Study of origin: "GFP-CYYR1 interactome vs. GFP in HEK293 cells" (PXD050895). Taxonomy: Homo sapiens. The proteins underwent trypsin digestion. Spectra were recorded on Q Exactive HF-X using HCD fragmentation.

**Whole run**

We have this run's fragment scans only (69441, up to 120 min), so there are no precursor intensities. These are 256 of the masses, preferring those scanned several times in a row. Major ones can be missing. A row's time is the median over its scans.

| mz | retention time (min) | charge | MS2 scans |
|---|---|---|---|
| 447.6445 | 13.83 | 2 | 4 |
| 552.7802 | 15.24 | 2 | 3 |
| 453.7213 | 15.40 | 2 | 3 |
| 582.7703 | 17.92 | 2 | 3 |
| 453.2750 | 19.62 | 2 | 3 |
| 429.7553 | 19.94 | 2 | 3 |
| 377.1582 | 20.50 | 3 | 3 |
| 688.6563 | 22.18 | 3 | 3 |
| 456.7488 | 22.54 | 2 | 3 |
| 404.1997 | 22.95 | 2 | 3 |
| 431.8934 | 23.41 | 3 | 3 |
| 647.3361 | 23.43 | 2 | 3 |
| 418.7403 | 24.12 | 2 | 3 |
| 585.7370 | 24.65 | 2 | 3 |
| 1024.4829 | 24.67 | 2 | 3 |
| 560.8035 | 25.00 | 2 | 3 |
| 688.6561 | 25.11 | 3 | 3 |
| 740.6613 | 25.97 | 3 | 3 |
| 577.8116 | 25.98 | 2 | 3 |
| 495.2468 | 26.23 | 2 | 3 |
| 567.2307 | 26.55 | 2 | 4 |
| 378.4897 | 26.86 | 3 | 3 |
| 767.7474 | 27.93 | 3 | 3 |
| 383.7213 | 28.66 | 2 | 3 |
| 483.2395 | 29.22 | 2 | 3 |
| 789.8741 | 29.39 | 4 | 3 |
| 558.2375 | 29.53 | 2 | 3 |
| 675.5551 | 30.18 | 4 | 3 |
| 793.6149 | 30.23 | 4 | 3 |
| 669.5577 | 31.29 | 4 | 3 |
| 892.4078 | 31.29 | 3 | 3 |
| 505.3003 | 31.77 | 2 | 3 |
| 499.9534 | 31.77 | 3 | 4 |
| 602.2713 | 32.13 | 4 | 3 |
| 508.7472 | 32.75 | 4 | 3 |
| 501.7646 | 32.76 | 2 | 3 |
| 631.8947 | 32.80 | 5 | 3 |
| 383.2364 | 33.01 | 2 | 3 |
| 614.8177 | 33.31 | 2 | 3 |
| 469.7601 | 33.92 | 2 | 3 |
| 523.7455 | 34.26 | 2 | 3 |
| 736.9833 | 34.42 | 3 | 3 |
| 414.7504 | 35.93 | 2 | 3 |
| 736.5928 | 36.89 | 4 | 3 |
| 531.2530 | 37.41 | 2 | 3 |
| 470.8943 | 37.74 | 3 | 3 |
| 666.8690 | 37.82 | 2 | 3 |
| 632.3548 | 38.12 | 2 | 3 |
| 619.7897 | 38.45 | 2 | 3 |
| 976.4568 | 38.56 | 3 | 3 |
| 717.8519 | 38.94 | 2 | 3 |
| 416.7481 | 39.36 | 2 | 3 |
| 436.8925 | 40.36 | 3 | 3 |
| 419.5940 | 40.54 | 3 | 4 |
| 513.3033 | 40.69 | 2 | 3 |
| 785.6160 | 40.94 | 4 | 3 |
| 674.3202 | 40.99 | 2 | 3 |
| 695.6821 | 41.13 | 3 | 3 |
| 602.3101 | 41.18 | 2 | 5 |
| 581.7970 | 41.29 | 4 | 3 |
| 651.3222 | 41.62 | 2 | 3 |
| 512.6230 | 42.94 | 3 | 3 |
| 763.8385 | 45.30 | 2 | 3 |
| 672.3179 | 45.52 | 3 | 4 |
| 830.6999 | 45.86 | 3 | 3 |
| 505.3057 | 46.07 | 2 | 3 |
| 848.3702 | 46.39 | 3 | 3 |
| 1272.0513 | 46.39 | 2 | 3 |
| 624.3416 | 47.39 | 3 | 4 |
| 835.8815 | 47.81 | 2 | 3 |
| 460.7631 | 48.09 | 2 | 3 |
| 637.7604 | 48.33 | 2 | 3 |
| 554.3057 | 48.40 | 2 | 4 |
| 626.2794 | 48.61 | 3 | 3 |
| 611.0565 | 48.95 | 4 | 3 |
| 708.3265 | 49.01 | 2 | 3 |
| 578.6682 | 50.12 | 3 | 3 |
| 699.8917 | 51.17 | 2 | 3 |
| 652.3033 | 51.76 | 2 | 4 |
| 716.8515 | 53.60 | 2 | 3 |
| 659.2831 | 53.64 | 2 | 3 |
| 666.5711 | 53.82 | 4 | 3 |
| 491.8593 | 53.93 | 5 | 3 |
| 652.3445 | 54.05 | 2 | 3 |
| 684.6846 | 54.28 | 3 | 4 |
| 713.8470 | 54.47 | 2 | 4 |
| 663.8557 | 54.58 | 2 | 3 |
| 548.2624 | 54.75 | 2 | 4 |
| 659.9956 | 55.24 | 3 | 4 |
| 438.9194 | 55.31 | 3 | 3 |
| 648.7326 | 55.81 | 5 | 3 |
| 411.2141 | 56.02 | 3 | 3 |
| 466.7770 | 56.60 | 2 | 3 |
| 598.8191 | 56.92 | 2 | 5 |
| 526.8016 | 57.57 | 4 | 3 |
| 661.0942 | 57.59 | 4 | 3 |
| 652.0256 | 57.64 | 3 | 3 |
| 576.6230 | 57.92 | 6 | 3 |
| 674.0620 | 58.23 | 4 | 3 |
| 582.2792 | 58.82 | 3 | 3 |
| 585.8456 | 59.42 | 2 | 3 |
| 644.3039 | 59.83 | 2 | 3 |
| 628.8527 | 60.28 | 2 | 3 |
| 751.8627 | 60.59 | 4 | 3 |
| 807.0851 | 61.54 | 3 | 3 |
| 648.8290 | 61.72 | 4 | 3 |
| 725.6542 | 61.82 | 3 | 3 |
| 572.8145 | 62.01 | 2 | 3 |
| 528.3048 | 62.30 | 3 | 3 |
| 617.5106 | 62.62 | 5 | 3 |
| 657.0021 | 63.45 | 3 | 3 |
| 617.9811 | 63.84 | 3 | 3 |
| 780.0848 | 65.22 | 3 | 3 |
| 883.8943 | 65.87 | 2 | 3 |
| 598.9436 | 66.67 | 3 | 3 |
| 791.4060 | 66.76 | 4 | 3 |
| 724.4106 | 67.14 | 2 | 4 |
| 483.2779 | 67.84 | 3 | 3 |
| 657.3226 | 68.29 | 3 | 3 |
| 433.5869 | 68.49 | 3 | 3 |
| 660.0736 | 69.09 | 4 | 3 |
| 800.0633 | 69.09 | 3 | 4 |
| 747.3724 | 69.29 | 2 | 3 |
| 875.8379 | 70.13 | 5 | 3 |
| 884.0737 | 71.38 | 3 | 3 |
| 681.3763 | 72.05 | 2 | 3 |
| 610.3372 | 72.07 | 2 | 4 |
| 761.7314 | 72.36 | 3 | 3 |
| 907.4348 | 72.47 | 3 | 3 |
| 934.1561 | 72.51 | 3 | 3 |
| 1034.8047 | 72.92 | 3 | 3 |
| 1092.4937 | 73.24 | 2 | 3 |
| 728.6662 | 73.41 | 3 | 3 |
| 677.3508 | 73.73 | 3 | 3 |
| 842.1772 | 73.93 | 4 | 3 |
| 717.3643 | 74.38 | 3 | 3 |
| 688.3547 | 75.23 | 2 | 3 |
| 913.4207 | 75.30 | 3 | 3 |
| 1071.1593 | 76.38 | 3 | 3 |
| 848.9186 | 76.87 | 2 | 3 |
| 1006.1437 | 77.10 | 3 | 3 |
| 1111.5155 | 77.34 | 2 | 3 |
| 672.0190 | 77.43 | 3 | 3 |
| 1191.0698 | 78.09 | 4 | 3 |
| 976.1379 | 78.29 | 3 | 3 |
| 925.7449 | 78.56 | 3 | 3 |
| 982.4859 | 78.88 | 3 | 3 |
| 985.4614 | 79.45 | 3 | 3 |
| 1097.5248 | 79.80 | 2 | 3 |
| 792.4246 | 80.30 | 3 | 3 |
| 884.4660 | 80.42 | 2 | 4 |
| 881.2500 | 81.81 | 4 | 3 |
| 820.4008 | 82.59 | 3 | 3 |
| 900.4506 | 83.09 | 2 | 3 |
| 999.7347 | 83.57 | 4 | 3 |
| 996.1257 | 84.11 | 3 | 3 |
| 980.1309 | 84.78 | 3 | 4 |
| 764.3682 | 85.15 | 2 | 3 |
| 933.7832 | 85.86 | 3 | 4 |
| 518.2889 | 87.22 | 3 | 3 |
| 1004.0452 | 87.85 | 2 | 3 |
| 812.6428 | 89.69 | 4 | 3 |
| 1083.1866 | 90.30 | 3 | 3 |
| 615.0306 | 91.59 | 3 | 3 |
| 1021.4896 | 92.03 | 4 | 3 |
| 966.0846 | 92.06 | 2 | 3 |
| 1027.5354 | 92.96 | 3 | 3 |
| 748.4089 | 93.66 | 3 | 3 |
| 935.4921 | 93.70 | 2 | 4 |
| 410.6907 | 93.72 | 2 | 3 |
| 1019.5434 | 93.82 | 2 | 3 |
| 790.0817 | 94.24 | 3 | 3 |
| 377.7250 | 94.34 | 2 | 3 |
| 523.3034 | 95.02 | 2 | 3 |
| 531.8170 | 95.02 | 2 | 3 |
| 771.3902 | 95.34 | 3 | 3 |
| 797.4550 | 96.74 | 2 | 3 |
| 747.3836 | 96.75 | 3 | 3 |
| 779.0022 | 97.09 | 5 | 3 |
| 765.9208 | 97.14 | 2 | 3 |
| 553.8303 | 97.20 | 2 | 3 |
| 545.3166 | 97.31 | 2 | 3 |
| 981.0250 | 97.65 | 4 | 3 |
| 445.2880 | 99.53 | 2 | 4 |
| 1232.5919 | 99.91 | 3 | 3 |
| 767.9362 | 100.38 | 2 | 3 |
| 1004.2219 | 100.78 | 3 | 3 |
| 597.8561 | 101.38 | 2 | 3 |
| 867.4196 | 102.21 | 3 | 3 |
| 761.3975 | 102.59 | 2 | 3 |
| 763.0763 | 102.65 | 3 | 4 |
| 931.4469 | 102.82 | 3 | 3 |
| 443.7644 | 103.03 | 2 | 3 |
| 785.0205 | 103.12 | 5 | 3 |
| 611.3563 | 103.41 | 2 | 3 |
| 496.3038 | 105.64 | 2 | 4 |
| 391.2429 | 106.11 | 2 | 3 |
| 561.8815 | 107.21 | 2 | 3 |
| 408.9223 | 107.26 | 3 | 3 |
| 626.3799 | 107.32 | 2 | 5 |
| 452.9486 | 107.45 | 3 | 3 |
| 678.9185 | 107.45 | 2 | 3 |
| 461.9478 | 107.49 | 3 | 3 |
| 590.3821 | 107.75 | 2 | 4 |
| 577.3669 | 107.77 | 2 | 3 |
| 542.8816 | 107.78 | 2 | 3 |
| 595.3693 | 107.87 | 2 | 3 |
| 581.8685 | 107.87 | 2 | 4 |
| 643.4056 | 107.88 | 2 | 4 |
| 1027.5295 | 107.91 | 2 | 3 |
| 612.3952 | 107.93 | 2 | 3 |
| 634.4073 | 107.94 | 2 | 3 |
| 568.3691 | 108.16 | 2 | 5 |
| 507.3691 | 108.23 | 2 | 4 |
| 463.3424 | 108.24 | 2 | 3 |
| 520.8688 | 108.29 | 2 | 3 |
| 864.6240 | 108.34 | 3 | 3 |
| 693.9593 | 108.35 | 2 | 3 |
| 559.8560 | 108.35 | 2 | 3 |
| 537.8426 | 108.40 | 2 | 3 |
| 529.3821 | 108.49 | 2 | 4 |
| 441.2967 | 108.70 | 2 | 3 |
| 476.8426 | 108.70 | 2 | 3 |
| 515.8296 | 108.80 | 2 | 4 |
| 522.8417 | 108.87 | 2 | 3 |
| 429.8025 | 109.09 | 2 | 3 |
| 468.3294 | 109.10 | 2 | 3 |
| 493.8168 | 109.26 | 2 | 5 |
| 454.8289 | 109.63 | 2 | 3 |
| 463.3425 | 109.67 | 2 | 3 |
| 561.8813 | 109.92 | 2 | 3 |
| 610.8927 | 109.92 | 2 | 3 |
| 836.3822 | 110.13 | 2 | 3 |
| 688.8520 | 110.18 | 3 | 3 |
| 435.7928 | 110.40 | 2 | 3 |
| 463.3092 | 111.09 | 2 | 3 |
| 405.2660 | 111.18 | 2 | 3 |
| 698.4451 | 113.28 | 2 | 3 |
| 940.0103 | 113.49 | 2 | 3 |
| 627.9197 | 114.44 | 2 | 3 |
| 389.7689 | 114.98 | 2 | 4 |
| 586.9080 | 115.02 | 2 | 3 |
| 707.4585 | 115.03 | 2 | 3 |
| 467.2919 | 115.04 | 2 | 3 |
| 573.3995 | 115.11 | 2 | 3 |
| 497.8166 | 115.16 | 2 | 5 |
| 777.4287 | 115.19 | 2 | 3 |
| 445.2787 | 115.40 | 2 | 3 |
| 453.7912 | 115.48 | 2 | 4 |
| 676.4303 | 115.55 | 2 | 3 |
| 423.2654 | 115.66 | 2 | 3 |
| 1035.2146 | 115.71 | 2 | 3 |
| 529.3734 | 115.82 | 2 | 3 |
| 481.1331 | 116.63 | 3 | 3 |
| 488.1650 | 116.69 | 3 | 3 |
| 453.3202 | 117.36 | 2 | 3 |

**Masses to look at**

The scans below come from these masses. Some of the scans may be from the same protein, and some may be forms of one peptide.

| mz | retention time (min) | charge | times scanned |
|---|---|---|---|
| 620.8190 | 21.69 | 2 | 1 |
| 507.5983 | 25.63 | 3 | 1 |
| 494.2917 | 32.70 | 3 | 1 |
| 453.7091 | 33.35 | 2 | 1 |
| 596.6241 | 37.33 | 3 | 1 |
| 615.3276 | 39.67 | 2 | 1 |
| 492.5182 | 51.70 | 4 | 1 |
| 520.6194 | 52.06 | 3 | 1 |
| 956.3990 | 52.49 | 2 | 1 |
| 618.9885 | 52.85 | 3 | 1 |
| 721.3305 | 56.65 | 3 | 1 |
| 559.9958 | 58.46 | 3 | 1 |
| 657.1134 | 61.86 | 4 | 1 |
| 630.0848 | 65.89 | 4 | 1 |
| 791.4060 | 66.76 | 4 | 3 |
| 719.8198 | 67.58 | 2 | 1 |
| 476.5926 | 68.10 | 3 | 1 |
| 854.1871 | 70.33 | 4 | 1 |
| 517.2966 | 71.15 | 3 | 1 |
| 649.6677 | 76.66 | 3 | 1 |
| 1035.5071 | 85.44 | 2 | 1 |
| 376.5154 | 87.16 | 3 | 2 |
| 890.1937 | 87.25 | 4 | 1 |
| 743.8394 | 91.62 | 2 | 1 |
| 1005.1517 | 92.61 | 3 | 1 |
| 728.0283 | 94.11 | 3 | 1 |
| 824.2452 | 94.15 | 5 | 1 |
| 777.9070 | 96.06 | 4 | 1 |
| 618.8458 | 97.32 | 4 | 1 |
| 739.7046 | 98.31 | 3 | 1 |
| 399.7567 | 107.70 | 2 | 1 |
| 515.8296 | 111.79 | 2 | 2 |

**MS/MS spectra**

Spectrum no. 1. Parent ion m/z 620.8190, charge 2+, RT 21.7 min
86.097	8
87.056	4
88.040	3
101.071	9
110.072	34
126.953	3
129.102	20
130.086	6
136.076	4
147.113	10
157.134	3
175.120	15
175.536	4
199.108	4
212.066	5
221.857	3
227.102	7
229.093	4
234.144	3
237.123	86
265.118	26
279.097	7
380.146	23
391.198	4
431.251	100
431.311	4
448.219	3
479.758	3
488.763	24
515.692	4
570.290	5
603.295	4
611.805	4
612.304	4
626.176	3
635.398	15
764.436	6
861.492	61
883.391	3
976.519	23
Ranked matches: {"TYDPEGFKKR": 0.99}
Protein: Diphosphoinositol polyphosphate phosphohydrolase 3-alpha (NUDT10, Q8NFP7) (or a close relative)
Fragment matches:
mz,ion
175.120,y1
431.311,y3
635.398,y5
764.436,y6
861.492,y7
431.251,y7^2
976.519,y8
488.763,y8^2
570.290,y9^2
265.118,b2
380.146,b3
479.758,y8-H2O^2
237.123,a2
612.304,p-NH3^2
199.108,internal PE-CO
227.102,internal PE
279.097,internal YD
88.040,imm D
136.076,imm Y

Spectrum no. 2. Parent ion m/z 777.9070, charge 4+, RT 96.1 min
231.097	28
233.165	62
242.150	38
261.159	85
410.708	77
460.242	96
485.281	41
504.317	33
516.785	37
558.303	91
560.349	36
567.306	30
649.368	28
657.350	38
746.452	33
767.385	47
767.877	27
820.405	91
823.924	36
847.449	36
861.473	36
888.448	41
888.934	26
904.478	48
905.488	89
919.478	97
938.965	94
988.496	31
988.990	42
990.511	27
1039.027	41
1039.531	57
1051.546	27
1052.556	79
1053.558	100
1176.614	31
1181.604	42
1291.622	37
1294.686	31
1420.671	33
Ranked matches: {"HRTYVYVLTVTELLEDWEDSVSIGRK": 0.99}
Protein: Diphosphoinositol polyphosphate phosphohydrolase 3-alpha (NUDT10, Q8NFP7) (or a close relative)
Fragment matches:
mz,ion
560.349,y5
746.452,y7
861.473,y8
990.511,y9
1176.614,y10
1291.622,y11
1420.671,y12
767.385,y13^2
823.924,y14^2
888.448,y15^2
938.965,y16^2
988.496,y17^2
1039.027,y18^2
657.350,b5
820.405,b6
410.708,b6^2
919.478,b7
460.242,b7^2
516.785,b8^2
567.306,b9^2
558.303,b9-H2O^2
1051.546,b17-NH3^2
231.097,internal TE
988.990,y17^2 iso1
1039.531,y18^2 iso1

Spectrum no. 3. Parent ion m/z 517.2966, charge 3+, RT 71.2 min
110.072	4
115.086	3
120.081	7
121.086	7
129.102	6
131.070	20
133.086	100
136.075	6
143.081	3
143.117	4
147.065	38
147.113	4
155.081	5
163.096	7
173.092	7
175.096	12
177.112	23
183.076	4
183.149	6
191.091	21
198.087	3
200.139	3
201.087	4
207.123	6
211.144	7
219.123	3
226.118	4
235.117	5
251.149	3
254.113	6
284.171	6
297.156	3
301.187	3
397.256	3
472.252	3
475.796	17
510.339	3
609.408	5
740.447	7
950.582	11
Ranked matches: {"EAAASGLPLMVIIHK": 0.99}
Protein: Thioredoxin domain-containing protein 12 (TXNDC12, O95881)
Fragment matches:
mz,ion
147.113,y1
284.171,y2
397.256,y3
510.339,y4
609.408,y5
740.447,y6
950.582,y8
475.796,y8^2
201.087,b2
129.102,y1-H2O
183.076,b2-H2O
254.113,b3-H2O
173.092,a2
110.072,imm H

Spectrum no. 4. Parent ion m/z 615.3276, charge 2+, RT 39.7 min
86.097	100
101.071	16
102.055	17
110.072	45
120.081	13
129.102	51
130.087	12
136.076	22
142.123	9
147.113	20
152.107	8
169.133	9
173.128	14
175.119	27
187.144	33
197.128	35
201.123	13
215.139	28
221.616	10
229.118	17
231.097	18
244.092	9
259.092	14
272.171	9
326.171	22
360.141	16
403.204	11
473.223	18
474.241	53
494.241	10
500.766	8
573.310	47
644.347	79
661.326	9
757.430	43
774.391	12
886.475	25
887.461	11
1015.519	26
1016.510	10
Ranked matches: {"LTEELAVANNR": 0.99}
Protein: Isoform 3 of Protein RUFY3 (RUFY3, Q7L099-3) (or a close relative)
Fragment matches:
mz,ion
175.119,y1
403.204,y3
474.241,y4
573.310,y5
644.347,y6
757.430,y7
886.475,y8
1015.519,y9
215.139,b2
473.223,b4
197.128,b2-H2O
326.171,b3-H2O
187.144,a2
231.097,internal TE
259.092,internal EE
360.141,internal TEE
86.097,imm L/I
102.055,imm E

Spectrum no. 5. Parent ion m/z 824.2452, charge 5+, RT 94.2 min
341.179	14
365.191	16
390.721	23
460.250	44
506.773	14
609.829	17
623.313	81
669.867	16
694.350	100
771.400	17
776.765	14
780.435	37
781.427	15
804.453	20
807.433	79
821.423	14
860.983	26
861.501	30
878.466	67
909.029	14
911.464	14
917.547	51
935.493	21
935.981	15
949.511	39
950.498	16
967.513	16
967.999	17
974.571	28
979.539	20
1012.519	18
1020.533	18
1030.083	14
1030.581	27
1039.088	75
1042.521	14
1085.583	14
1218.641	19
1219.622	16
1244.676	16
Ranked matches: {"NHLVTLPEAIHFLTEIEVLDVRENPNLVMPPKPADR": 0.60}
Protein: Protein flightless-1 homolog (FLII, Q13045), if the peptide is right
Fragment matches:
mz,ion
780.435,y7
390.721,y7^2
911.464,y8
1218.641,y32^3
365.191,b3
1085.583,b19^2
1020.533,b18-NH3^2
Apparently also in the isolation window: QATKDAGVIAGLNVLRIINEPTAAAIAYGLDR/4 at m/z 824.46, with y4 460.250, y5 623.313, y6 694.350, b8 771.400, y7 807.433, y8 878.466, y9 949.511

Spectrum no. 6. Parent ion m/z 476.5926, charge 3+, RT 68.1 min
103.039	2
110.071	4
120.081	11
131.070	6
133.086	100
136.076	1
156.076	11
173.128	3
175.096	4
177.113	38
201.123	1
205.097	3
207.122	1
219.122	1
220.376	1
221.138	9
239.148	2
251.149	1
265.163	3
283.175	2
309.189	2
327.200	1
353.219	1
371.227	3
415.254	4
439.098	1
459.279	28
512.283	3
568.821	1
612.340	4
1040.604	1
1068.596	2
Ranked matches: {"GFSLEELRVAGIH": 0.85}
Protein: Large ribosomal subunit protein eL13 (RPL13, P26373)
Fragment matches:
mz,ion
156.076,y1
512.283,y9^2
568.821,y10^2
612.340,y11^2
205.097,b2
251.149,y2-H2O
110.071,imm H
120.081,imm F

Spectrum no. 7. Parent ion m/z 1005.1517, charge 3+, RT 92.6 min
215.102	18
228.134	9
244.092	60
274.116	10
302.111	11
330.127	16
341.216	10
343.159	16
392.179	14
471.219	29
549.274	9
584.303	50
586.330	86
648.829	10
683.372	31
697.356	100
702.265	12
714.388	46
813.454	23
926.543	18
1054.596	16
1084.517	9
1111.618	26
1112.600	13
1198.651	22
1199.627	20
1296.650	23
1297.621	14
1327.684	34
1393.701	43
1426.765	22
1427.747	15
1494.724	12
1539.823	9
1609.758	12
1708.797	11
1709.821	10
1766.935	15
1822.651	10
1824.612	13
Ranked matches: {"DVDWGEVDYLIVDTPPGTSDEHLSVVR": 0.60}
Protein: Cytosolic Fe-S cluster assembly factor NUBP1 (NUBP1, P53384), if the peptide is right
Fragment matches:
mz,ion
1296.650,y12
648.829,y12^2
1393.701,y13
697.356,y13^2
1609.758,y15
215.102,b2
330.127,b3
702.265,b6
343.159,internal PGTS
392.179,internal DYL

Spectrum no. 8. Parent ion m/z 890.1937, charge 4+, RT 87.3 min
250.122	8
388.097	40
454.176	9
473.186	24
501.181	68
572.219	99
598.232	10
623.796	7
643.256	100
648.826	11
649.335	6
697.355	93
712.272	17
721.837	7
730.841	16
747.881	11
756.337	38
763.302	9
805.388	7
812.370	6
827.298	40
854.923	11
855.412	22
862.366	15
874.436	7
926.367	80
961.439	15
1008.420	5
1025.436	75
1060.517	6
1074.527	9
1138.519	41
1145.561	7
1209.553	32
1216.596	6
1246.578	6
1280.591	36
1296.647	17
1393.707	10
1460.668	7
Ranked matches: {"QFLRDVDWGEVDYLIVDTPPGTSDEHLSVVR": 0.90}
Protein: Cytosolic Fe-S cluster assembly factor NUBP1 (NUBP1, P53384)
Fragment matches:
mz,ion
1296.647,y12
648.826,y12^2
1393.707,y13
697.355,y13^2
747.881,y14^2
805.388,y15^2
854.923,y16^2
874.436,b7
1060.517,b8
1246.578,b10
623.796,b10^2
1460.668,b12
730.841,b12^2
812.370,b13^2
721.837,b12-H2O^2

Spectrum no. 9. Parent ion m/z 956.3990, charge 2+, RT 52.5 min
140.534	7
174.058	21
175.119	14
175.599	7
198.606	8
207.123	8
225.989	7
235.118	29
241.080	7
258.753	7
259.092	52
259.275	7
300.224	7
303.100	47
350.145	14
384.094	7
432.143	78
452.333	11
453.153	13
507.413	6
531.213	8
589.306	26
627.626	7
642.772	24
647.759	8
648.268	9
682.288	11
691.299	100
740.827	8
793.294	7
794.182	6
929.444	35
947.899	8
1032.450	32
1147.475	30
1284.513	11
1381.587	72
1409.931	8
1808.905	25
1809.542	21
Ranked matches: {"(+42.01)-MEEVPHDCPGADSAQAGR": 0.99}
Protein: Cytosolic Fe-S cluster assembly factor NUBP1 (NUBP1, P53384)
Fragment matches:
mz,ion
175.119,y1
589.306,y6
929.444,y10
1032.450,y11
1147.475,y12
642.772,y13^2
1381.587,y14
691.299,y14^2
740.827,y15^2
174.058,b1
303.100,b2
432.143,b3
531.213,b4
682.288,y14-H2O^2
207.123,internal PH-CO
235.118,internal PH
241.080,internal EE-H2O
259.092,internal EE
350.145,internal PHD
453.153,internal PHDC

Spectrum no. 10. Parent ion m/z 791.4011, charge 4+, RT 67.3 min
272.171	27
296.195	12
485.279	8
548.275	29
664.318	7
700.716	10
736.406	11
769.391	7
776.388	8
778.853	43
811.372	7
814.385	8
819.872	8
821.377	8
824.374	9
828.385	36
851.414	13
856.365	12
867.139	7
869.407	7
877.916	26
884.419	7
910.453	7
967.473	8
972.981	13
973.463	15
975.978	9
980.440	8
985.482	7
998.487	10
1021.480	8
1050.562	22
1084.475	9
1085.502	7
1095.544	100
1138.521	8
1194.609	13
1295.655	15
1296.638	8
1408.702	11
Ranked matches: {"MKETAHSVLGSDANDVVITVPFDFGEKQK": 0.90}
Protein: Heat shock 70 kDa protein 14 (HSPA14, Q0VDF9)
Fragment matches:
mz,ion
736.406,y6
851.414,y7
998.487,y8
1095.544,y9
548.275,y9^2
1194.609,y10
1295.655,y11
884.419,b8
664.318,b13^2
778.853,b15^2
828.385,b16^2
877.916,b17^2
819.872,b16-NH3^2
869.407,b17-NH3^2
975.978,b19-H2O^2

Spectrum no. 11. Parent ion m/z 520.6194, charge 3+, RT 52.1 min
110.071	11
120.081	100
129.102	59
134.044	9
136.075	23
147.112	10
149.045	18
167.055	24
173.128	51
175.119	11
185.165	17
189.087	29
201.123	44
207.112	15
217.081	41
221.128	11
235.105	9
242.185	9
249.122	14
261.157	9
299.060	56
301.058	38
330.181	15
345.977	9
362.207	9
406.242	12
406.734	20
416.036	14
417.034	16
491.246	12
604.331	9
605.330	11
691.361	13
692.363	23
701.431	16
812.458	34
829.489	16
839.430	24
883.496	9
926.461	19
Ranked matches: {"SEVTFLAPVTRPDK": 0.90}
Protein: Oxaloacetate tautomerase FAHD2A, mitochondrial (FAHD2A, Q96GK7)
Fragment matches:
mz,ion
147.112,y1
812.458,y7
406.734,y7^2
883.496,y8
217.081,b2
129.102,y1-H2O
189.087,a2
362.207,internal TFL
120.081,imm F

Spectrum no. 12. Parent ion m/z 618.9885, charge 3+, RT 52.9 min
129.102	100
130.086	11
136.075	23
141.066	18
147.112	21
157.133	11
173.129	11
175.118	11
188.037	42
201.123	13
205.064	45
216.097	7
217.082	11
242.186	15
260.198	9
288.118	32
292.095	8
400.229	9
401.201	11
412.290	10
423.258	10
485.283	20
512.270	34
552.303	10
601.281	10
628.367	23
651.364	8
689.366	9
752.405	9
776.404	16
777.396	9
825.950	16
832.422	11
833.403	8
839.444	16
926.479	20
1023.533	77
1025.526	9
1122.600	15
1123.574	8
Ranked matches: {"GM(+15.99)SEALKVPSSTVEYLK": 0.99}
Protein: Mth938 domain-containing protein (AAMDC, Q9H7C9)
Fragment matches:
mz,ion
147.112,y1
260.198,y2
423.258,y3
552.303,y4
651.364,y5
839.444,y7
926.479,y8
1023.533,y9
512.270,y9^2
1122.600,y10
825.950,y15^2
205.064,b2
292.095,b3
832.422,b8
129.102,y1-H2O
130.086,y1-NH3
242.186,y2-H2O
141.066,b2-CH4SO
173.129,internal TV-CO
201.123,internal TV
217.082,internal SE
288.118,internal SEA
401.201,internal SEAL
412.290,internal ALKV
601.281,internal PSSTVE
136.075,imm Y

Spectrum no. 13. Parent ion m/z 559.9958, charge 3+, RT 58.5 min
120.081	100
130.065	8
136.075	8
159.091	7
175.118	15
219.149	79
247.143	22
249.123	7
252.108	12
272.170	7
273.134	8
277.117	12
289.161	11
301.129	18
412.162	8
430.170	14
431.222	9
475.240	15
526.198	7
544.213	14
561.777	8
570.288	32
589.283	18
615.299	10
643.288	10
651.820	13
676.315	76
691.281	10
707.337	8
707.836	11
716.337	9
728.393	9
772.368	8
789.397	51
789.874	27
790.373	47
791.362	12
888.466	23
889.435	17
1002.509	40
Ranked matches: {"KEAAASGLPLMVIIHK": 0.60}
Protein: Thioredoxin domain-containing protein 12 (TXNDC12, O95881), if the peptide is right
Fragment matches:
mz,ion
615.299,b7
728.393,b8

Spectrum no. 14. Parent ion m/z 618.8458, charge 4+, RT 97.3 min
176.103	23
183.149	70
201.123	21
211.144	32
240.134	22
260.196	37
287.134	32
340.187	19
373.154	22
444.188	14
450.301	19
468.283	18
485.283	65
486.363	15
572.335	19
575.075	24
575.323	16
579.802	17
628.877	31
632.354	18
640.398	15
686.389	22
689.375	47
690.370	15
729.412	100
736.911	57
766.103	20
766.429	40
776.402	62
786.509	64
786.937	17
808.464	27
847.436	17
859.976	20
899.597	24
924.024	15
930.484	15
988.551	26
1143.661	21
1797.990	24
Ranked matches: {"SAQPIEKFVTDIDELGKDLLLK": 0.99}
Protein: Cyclin-dependent kinase 6 (CDK6, Q00534)
Fragment matches:
mz,ion
260.196,y2
486.363,y4
786.509,y7
899.597,y8
450.301,y8^2
1143.661,y10
572.335,y10^2
628.877,y11^2
686.389,y12^2
736.911,y13^2
859.976,y15^2
924.024,y16^2
988.551,y17^2
729.412,y19^3
287.134,b3
183.149,internal PI-CO
201.123,internal VT
211.144,internal PI
340.187,internal PIE
468.283,internal PIEK

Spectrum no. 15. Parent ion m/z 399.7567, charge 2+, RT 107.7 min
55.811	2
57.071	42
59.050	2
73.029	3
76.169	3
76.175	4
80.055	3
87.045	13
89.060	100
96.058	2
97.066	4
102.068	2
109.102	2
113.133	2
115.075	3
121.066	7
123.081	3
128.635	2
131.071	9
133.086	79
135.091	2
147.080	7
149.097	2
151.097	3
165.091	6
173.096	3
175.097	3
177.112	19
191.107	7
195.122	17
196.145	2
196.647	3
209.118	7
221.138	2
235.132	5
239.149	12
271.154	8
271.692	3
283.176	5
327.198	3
Ranked matches: no confident match

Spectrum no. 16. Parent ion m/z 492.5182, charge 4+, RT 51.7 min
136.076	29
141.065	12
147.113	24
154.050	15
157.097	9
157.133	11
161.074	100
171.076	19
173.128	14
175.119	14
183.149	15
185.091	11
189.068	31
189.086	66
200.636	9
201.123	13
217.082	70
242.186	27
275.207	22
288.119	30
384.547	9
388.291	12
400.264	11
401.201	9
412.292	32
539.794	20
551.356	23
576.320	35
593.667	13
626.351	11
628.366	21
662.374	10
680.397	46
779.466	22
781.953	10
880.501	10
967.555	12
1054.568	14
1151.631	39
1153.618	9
Ranked matches: {"GMSEALKVPSSTVEYLKK": 0.99}
Protein: Mth938 domain-containing protein (AAMDC, Q9H7C9)
Fragment matches:
mz,ion
147.113,y1
275.207,y2
388.291,y3
551.356,y4
680.397,y5
779.466,y6
880.501,y7
967.555,y8
1054.568,y9
1151.631,y10
576.320,y10^2
384.547,y10^3
781.953,y14^2
593.667,y16^3
189.068,b2
161.074,a2
157.097,internal PS-CO
171.076,internal ST-H2O
173.128,internal TV-CO
185.091,internal PS
189.086,internal ST
201.123,internal TV
217.082,internal SE
242.186,internal LK
288.119,internal SEA
401.201,internal SEAL
412.292,internal ALKV
136.076,imm Y

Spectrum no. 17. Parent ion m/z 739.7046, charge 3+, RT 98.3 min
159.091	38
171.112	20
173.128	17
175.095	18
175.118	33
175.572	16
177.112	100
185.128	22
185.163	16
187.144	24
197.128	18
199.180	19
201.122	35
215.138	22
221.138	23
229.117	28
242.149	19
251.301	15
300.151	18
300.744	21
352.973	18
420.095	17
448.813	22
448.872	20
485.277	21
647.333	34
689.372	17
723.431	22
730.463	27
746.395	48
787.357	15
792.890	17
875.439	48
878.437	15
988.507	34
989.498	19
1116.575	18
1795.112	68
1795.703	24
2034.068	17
Ranked matches: {"(-17.03)-QDFGDKINSLQLEVEELTR": 0.90}
Protein: Isoform 3 of Protein RUFY3 (RUFY3, Q7L099-3) (or a close relative)
Fragment matches:
mz,ion
175.118,y1
647.333,y5
746.395,y6
875.439,y7
988.507,y8
1116.575,y9
787.357,b7

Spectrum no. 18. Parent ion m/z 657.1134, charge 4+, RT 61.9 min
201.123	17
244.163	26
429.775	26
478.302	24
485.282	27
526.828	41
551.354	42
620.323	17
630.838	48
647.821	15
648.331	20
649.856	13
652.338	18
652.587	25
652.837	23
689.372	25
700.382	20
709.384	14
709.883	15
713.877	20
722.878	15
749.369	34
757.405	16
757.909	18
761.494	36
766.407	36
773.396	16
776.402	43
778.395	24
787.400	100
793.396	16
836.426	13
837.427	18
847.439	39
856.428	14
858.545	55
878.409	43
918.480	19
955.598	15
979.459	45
Ranked matches: {"SGNTDKPRPPPLPSEPPPPLPPLPK": 0.90}
Protein: Cyclin-T1 (CCNT1, O60563)
Fragment matches:
mz,ion
244.163,y2
551.354,y5
761.494,y7
858.545,y8
429.775,y8^2
955.598,y9
478.302,y9^2
526.828,y10^2
856.428,b8
630.838,b12^2
722.878,b14^2
787.400,b15^2
713.877,b14-H2O^2
778.395,b15-H2O^2

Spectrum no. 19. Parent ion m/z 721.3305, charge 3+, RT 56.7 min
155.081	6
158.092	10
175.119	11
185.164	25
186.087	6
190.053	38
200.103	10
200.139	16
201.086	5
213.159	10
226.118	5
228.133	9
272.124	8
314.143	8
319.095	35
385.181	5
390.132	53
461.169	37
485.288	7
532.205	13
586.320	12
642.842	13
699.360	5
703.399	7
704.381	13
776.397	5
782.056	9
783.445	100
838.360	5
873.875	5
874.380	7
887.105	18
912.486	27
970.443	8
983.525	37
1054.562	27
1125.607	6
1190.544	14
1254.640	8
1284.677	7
Ranked matches: {"NAQAIEDMVGYAQETQHEK": 0.90}
Protein: 26S proteasome non-ATPase regulatory subunit 1 (PSMD1, Q99460)
Fragment matches:
mz,ion
970.443,y8
1190.544,y10
186.087,b2
314.143,b3
385.181,b4
158.092,a2

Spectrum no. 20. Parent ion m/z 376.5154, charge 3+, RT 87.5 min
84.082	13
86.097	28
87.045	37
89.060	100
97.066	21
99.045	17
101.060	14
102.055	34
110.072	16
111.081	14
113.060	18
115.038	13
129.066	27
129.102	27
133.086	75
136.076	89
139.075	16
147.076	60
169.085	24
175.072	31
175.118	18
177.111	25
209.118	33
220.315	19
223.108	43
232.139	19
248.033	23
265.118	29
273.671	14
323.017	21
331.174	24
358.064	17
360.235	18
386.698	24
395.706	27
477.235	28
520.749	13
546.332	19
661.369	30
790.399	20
Ranked matches: no peptide assigned

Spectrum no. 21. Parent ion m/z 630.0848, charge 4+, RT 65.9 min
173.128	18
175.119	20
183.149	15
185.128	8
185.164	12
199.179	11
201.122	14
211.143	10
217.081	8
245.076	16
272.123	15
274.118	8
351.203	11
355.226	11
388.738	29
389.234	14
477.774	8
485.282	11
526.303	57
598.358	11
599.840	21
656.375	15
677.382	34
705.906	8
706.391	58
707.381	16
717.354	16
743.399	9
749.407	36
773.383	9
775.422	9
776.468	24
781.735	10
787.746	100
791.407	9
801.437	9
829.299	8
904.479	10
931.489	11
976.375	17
Ranked matches: {"GVDESGASRFTVLFPSGTPLPARR": 0.90}
Protein: Heat shock 70 kDa protein 14 (HSPA14, Q0VDF9)
Fragment matches:
mz,ion
175.119,y1
355.226,y6^2
477.774,y9^2
526.303,y10^2
351.203,y10^3
599.840,y11^2
656.375,y12^2
705.906,y13^2
677.382,y19^3
706.391,y20^3
749.407,y21^3
787.746,y22^3
272.123,b3
781.735,b23^3
773.383,b15-H2O^2
173.128,internal TV-CO
183.149,internal PL-CO
201.122,internal TV
211.143,internal PL
217.081,internal ES
245.076,internal DE

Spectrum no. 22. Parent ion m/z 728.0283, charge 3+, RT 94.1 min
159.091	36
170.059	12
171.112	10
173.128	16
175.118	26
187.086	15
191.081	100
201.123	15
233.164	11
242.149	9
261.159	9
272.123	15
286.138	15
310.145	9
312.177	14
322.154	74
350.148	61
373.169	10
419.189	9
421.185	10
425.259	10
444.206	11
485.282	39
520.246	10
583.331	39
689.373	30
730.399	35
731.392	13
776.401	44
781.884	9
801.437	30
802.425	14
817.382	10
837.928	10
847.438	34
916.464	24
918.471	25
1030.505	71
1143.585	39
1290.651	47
Ranked matches: unidentified

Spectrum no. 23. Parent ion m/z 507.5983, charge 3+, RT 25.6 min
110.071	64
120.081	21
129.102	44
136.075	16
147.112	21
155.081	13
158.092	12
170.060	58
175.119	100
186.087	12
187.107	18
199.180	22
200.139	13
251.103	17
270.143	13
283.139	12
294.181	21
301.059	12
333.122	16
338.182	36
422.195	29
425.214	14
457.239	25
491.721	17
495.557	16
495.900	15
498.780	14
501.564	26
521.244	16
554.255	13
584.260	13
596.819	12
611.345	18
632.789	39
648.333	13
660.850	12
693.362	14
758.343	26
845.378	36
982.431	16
Ranked matches: {"EAQERLTGDAFRK": 0.90}
Protein: Thioredoxin domain-containing protein 12 (TXNDC12, O95881)
Fragment matches:
mz,ion
147.112,y1
693.362,y6
596.819,y10^2
660.850,y11^2
129.102,y1-H2O
338.182,y6-H2O^2
120.081,imm F
Apparently also in the isolation window: QGAPGQHSGFEYSR/3 at m/z 507.57, with y1 175.119, b2 186.087, y3 425.214, y4 554.255, y6 758.343, y7 845.378, y8 982.431

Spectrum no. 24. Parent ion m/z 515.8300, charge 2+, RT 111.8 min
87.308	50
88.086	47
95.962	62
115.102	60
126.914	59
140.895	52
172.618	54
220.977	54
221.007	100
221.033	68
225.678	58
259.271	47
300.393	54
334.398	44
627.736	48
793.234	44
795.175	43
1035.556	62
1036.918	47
Ranked matches: no peptide assigned

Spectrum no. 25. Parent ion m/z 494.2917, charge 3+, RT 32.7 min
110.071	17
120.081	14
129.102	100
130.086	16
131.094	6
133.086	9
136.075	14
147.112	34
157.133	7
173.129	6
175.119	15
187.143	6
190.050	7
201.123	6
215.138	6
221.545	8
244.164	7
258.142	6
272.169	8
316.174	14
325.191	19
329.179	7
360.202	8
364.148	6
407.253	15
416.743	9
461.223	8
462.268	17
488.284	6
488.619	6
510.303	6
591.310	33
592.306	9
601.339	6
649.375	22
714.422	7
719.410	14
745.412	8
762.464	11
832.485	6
Ranked matches: {"RLHLELKESLSR": 0.99}
Protein: SEC23-interacting protein (SEC23IP, Q9Y6Y8)
Fragment matches:
mz,ion
175.119,y1
462.268,y4
591.310,y5
719.410,y6
360.202,y6^2
832.485,y7
416.743,y7^2
407.253,b3
649.375,b5
325.191,b5^2
762.464,b6
510.303,b8^2
488.284,p-H2O^3
488.619,p-NH3^3
110.071,imm H

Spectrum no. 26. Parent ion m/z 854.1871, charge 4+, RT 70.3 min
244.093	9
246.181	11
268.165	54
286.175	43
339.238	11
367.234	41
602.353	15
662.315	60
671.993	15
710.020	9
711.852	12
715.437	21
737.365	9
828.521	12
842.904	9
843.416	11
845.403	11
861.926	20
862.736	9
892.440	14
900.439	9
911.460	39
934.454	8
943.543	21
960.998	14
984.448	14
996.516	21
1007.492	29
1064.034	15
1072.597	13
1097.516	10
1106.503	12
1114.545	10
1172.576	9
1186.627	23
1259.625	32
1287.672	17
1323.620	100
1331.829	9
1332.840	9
Ranked matches: {"DGRAGVVANDAGDRVTPAVVAYSENEEIVGLAAK": 0.60}
Protein: Heat shock 70 kDa protein 14 (HSPA14, Q0VDF9), if the peptide is right
Fragment matches:
mz,ion
1259.625,y12
711.852,y13^2
1287.672,y25^2
861.926,b18^2
911.460,b19^2
960.998,b20^2
996.516,b21^2

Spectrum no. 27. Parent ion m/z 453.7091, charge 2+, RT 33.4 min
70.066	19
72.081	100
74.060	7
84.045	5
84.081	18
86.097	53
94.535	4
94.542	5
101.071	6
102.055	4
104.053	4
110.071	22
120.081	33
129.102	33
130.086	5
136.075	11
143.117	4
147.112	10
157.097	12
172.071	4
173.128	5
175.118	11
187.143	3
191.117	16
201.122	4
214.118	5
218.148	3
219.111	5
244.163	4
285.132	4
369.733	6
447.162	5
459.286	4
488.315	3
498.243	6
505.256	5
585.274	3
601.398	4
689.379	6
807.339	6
Ranked matches: {"VGGVFHSTC": 0.95}
Protein: Mth938 domain-containing protein (AAMDC, Q9H7C9)
Fragment matches:
mz,ion
447.162,y4
807.339,y8
157.097,b2
214.118,b3
129.102,a2
285.132,internal FH
72.081,imm V
74.060,imm T
110.071,imm H
120.081,imm F

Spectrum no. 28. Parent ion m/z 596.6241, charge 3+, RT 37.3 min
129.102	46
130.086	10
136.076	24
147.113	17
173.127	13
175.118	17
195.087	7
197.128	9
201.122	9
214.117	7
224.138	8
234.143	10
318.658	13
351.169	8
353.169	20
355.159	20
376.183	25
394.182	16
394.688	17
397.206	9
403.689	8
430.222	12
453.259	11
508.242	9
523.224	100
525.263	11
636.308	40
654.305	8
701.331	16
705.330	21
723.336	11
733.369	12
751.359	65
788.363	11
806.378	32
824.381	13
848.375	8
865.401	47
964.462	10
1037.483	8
Ranked matches: {"HGAGAEISTVNPEQYSK": 0.99}
Protein: Phosphatidylinositol 5-phosphate 4-kinase type-2 alpha (PIP4K2A, P48426) (or a close relative)
Fragment matches:
mz,ion
147.113,y1
234.143,y2
397.206,y3
525.263,y4
654.305,y5
751.359,y6
376.183,y6^2
865.401,y7
964.462,y8
733.369,y13^2
195.087,b2
394.182,b5
523.224,b6
636.308,b7
318.658,b7^2
723.336,b8
824.381,b9
1037.483,b11
129.102,y1-H2O
130.086,y1-NH3
508.242,y4-NH3
848.375,y7-NH3
705.330,b8-H2O
353.169,b8-H2O^2
806.378,b9-H2O
403.689,b9-H2O^2
173.127,internal IS-CO
201.122,internal IS
214.117,internal VN
355.159,internal PEQ
136.076,imm Y

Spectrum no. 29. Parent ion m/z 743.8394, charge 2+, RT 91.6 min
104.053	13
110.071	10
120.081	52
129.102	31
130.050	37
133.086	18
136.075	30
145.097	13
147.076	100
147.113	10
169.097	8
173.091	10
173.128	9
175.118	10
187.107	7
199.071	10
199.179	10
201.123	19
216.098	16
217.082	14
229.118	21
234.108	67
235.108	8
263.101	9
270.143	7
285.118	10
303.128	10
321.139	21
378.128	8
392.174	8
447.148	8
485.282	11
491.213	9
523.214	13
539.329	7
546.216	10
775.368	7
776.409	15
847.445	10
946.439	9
Ranked matches: {"IDFDSVSSIMASSQ": 0.99}
Protein: Eukaryotic translation initiation factor 3 subunit K (EIF3K, Q9UBQ5)
Fragment matches:
mz,ion
147.076,y1
234.108,y2
321.139,y3
392.174,y4
523.214,y5
229.118,b2
491.213,b4
130.050,y1-NH3
216.098,y2-H2O
217.082,y2-NH3
303.128,y3-H2O
201.123,a2
169.097,internal SV-H2O
187.107,internal SV
235.108,internal DF-CO
263.101,internal DF
378.128,internal DFD
104.053,imm M
120.081,imm F

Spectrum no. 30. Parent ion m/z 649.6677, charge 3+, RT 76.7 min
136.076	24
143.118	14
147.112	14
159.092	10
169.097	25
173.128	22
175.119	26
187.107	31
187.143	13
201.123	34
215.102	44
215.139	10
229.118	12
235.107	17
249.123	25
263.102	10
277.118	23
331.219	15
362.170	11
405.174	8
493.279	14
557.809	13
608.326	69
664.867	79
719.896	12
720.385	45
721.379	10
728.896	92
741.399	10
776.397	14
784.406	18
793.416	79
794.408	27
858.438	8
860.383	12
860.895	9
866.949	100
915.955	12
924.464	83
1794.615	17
Ranked matches: {"VDFEQLTENLGQLERR": 0.99}
Protein: FH1/FH2 domain-containing protein 1 (FHOD1, Q9Y613)
Fragment matches:
mz,ion
175.119,y1
331.219,y2
493.279,y8^2
608.326,y10^2
664.867,y11^2
728.896,y12^2
793.416,y13^2
866.949,y14^2
924.464,y15^2
215.102,b2
362.170,b3
741.399,y6-NH3
719.896,y12-H2O^2
720.385,y12-NH3^2
784.406,y13-H2O^2
858.438,y14-NH3^2
915.955,y15-NH3^2
187.107,a2
187.143,internal LT-CO
215.139,internal LT
235.107,internal DF-CO
249.123,internal FE-CO
263.102,internal DF
277.118,internal FE
405.174,internal FEQ

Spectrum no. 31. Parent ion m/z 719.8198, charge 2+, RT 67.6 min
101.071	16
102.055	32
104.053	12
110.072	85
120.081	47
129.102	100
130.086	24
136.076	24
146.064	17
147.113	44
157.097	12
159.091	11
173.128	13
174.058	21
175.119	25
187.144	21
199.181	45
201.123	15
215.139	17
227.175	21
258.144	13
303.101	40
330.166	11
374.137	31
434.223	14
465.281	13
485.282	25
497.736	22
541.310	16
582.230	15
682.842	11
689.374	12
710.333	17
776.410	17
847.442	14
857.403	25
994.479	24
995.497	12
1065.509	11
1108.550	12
Ranked matches: {"(+42.01)-MEAAHFFEGTEK": 0.99}
Protein: S-adenosylmethionine decarboxylase proenzyme (AMD1, P17707)
Fragment matches:
mz,ion
147.113,y1
434.223,y4
710.333,y6
857.403,y7
497.736,y8^2
1065.509,y9
174.058,b1
303.101,b2
374.137,b3
582.230,b5
129.102,y1-H2O
130.086,y1-NH3
258.144,y2-H2O
146.064,a1
102.055,imm E
104.053,imm M
110.072,imm H
120.081,imm F

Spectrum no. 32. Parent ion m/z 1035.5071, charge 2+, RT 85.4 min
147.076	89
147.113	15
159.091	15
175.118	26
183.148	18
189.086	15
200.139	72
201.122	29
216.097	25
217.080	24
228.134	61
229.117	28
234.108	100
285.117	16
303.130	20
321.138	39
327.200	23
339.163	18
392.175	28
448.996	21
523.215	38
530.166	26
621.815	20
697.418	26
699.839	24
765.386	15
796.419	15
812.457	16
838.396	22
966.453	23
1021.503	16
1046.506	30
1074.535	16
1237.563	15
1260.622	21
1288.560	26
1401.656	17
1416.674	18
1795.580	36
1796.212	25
Against scan 29, the neutral mass is about 583.34 Da heavier. Shared peaks include that scan's y1, y2, y3, y4 and y5. Shifted by that mass: that scan's b2 to 812.457 (b7 here), b4 to 1074.535 (b9 here).
Ranked matches: {"NIVEKIDFDSVSSIMASSQ": 0.99}
Protein: Eukaryotic translation initiation factor 3 subunit K (EIF3K, Q9UBQ5)
Fragment matches:
mz,ion
147.076,y1
234.108,y2
321.138,y3
392.175,y4
523.215,y5
228.134,b2
327.200,b3
697.418,b6
812.457,b7
1074.535,b9
1260.622,b11
216.097,y2-H2O
217.080,y2-NH3
303.130,y3-H2O
621.815,b11-H2O^2
1416.674,b13-H2O
765.386,b14-H2O^2
200.139,a2
201.122,internal SI
229.117,internal VE

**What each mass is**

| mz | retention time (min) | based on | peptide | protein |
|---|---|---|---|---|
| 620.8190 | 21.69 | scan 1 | TYDPEGFKKR | NUDT10 (or a close relative) |
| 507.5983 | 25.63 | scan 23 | EAQERLTGDAFRK | TXNDC12 |
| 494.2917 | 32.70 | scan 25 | RLHLELKESLSR | SEC23IP |
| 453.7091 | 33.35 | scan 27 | VGGVFHSTC | AAMDC |
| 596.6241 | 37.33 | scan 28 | HGAGAEISTVNPEQYSK | PIP4K2A (or a close relative) |
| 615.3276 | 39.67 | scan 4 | LTEELAVANNR | RUFY3 (or a close relative) |
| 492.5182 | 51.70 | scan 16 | GMSEALKVPSSTVEYLKK | AAMDC |
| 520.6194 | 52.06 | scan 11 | SEVTFLAPVTRPDK | FAHD2A |
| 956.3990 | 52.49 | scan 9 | (+42.01)-MEEVPHDCPGADSAQAGR | NUBP1 |
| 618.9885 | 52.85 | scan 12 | GM(+15.99)SEALKVPSSTVEYLK | AAMDC |
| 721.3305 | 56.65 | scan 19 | NAQAIEDMVGYAQETQHEK | PSMD1 |
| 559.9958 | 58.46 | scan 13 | KEAAASGLPLMVIIHK (uncertain) | TXNDC12, if the peptide is right |
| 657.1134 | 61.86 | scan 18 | SGNTDKPRPPPLPSEPPPPLPPLPK | CCNT1 |
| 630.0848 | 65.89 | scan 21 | GVDESGASRFTVLFPSGTPLPARR | HSPA14 |
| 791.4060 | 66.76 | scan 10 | MKETAHSVLGSDANDVVITVPFDFGEKQK | HSPA14 |
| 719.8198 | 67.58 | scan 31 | (+42.01)-MEAAHFFEGTEK | AMD1 |
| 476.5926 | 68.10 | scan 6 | GFSLEELRVAGIH | RPL13 |
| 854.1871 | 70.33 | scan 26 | DGRAGVVANDAGDRVTPAVVAYSENEEIVGLAAK (uncertain) | HSPA14, if the peptide is right |
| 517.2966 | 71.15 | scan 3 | EAAASGLPLMVIIHK | TXNDC12 |
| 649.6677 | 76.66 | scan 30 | VDFEQLTENLGQLERR | FHOD1 |
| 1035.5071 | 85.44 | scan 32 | NIVEKIDFDSVSSIMASSQ | EIF3K |
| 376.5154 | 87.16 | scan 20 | no label | - |
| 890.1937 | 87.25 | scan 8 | QFLRDVDWGEVDYLIVDTPPGTSDEHLSVVR | NUBP1 |
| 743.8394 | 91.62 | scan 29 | IDFDSVSSIMASSQ | EIF3K |
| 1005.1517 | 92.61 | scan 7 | DVDWGEVDYLIVDTPPGTSDEHLSVVR (uncertain) | NUBP1, if the peptide is right |
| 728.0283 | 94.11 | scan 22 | no label | - |
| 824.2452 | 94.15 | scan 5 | NHLVTLPEAIHFLTEIEVLDVRENPNLVMPPKPADR (uncertain) | FLII, if the peptide is right |
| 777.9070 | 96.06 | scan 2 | HRTYVYVLTVTELLEDWEDSVSIGRK | NUDT10 (or a close relative) |
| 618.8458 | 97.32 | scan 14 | SAQPIEKFVTDIDELGKDLLLK | CDK6 |
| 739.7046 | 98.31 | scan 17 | (-17.03)-QDFGDKINSLQLEVEELTR | RUFY3 (or a close relative) |
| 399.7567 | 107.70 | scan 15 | no label | - |
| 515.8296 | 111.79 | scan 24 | probably an ethoxylated polymer, one of a series 44.026 Da apart in neutral mass | - |

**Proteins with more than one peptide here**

- Scans 1 and 2: 2 peptides of Diphosphoinositol polyphosphate phosphohydrolase 3-alpha (NUDT10, Q8NFP7). These scans cover residues 10-19 and 91-116 of its 164 residues. Each could also come from a close relative.
- Scans 3 and 23: 2 peptides of Thioredoxin domain-containing protein 12 (TXNDC12, O95881). These scans cover residues 49-63 and 153-165 of its 172 residues. Scan 13 may belong here too.
- Scans 4 and 17: 2 peptides of Isoform 3 of Protein RUFY3 (RUFY3, Q7L099-3). These scans cover residues 295-305 and 466-484 of its 620 residues. Each could also come from a close relative.
- Scans 8 and 9: 2 peptides of Cytosolic Fe-S cluster assembly factor NUBP1 (NUBP1, P53384). These scans cover residues 1-18 and 155-185 of its 320 residues. Scan 7 may belong here too.
- Scans 10 and 21: 2 peptides of Heat shock 70 kDa protein 14 (HSPA14, Q0VDF9). These scans cover residues 124-152 and 403-426 of its 509 residues. Scan 26 may belong here too.
- Scans 12, 16 and 27: 3 peptides of Mth938 domain-containing protein (AAMDC, Q9H7C9). These scans cover residues 70-87 and 114-122 of its 122 residues.
- Scans 29 and 32: 2 peptides of Eukaryotic translation initiation factor 3 subunit K (EIF3K, Q9UBQ5). These scans cover residues 200-218 of its 218 residues.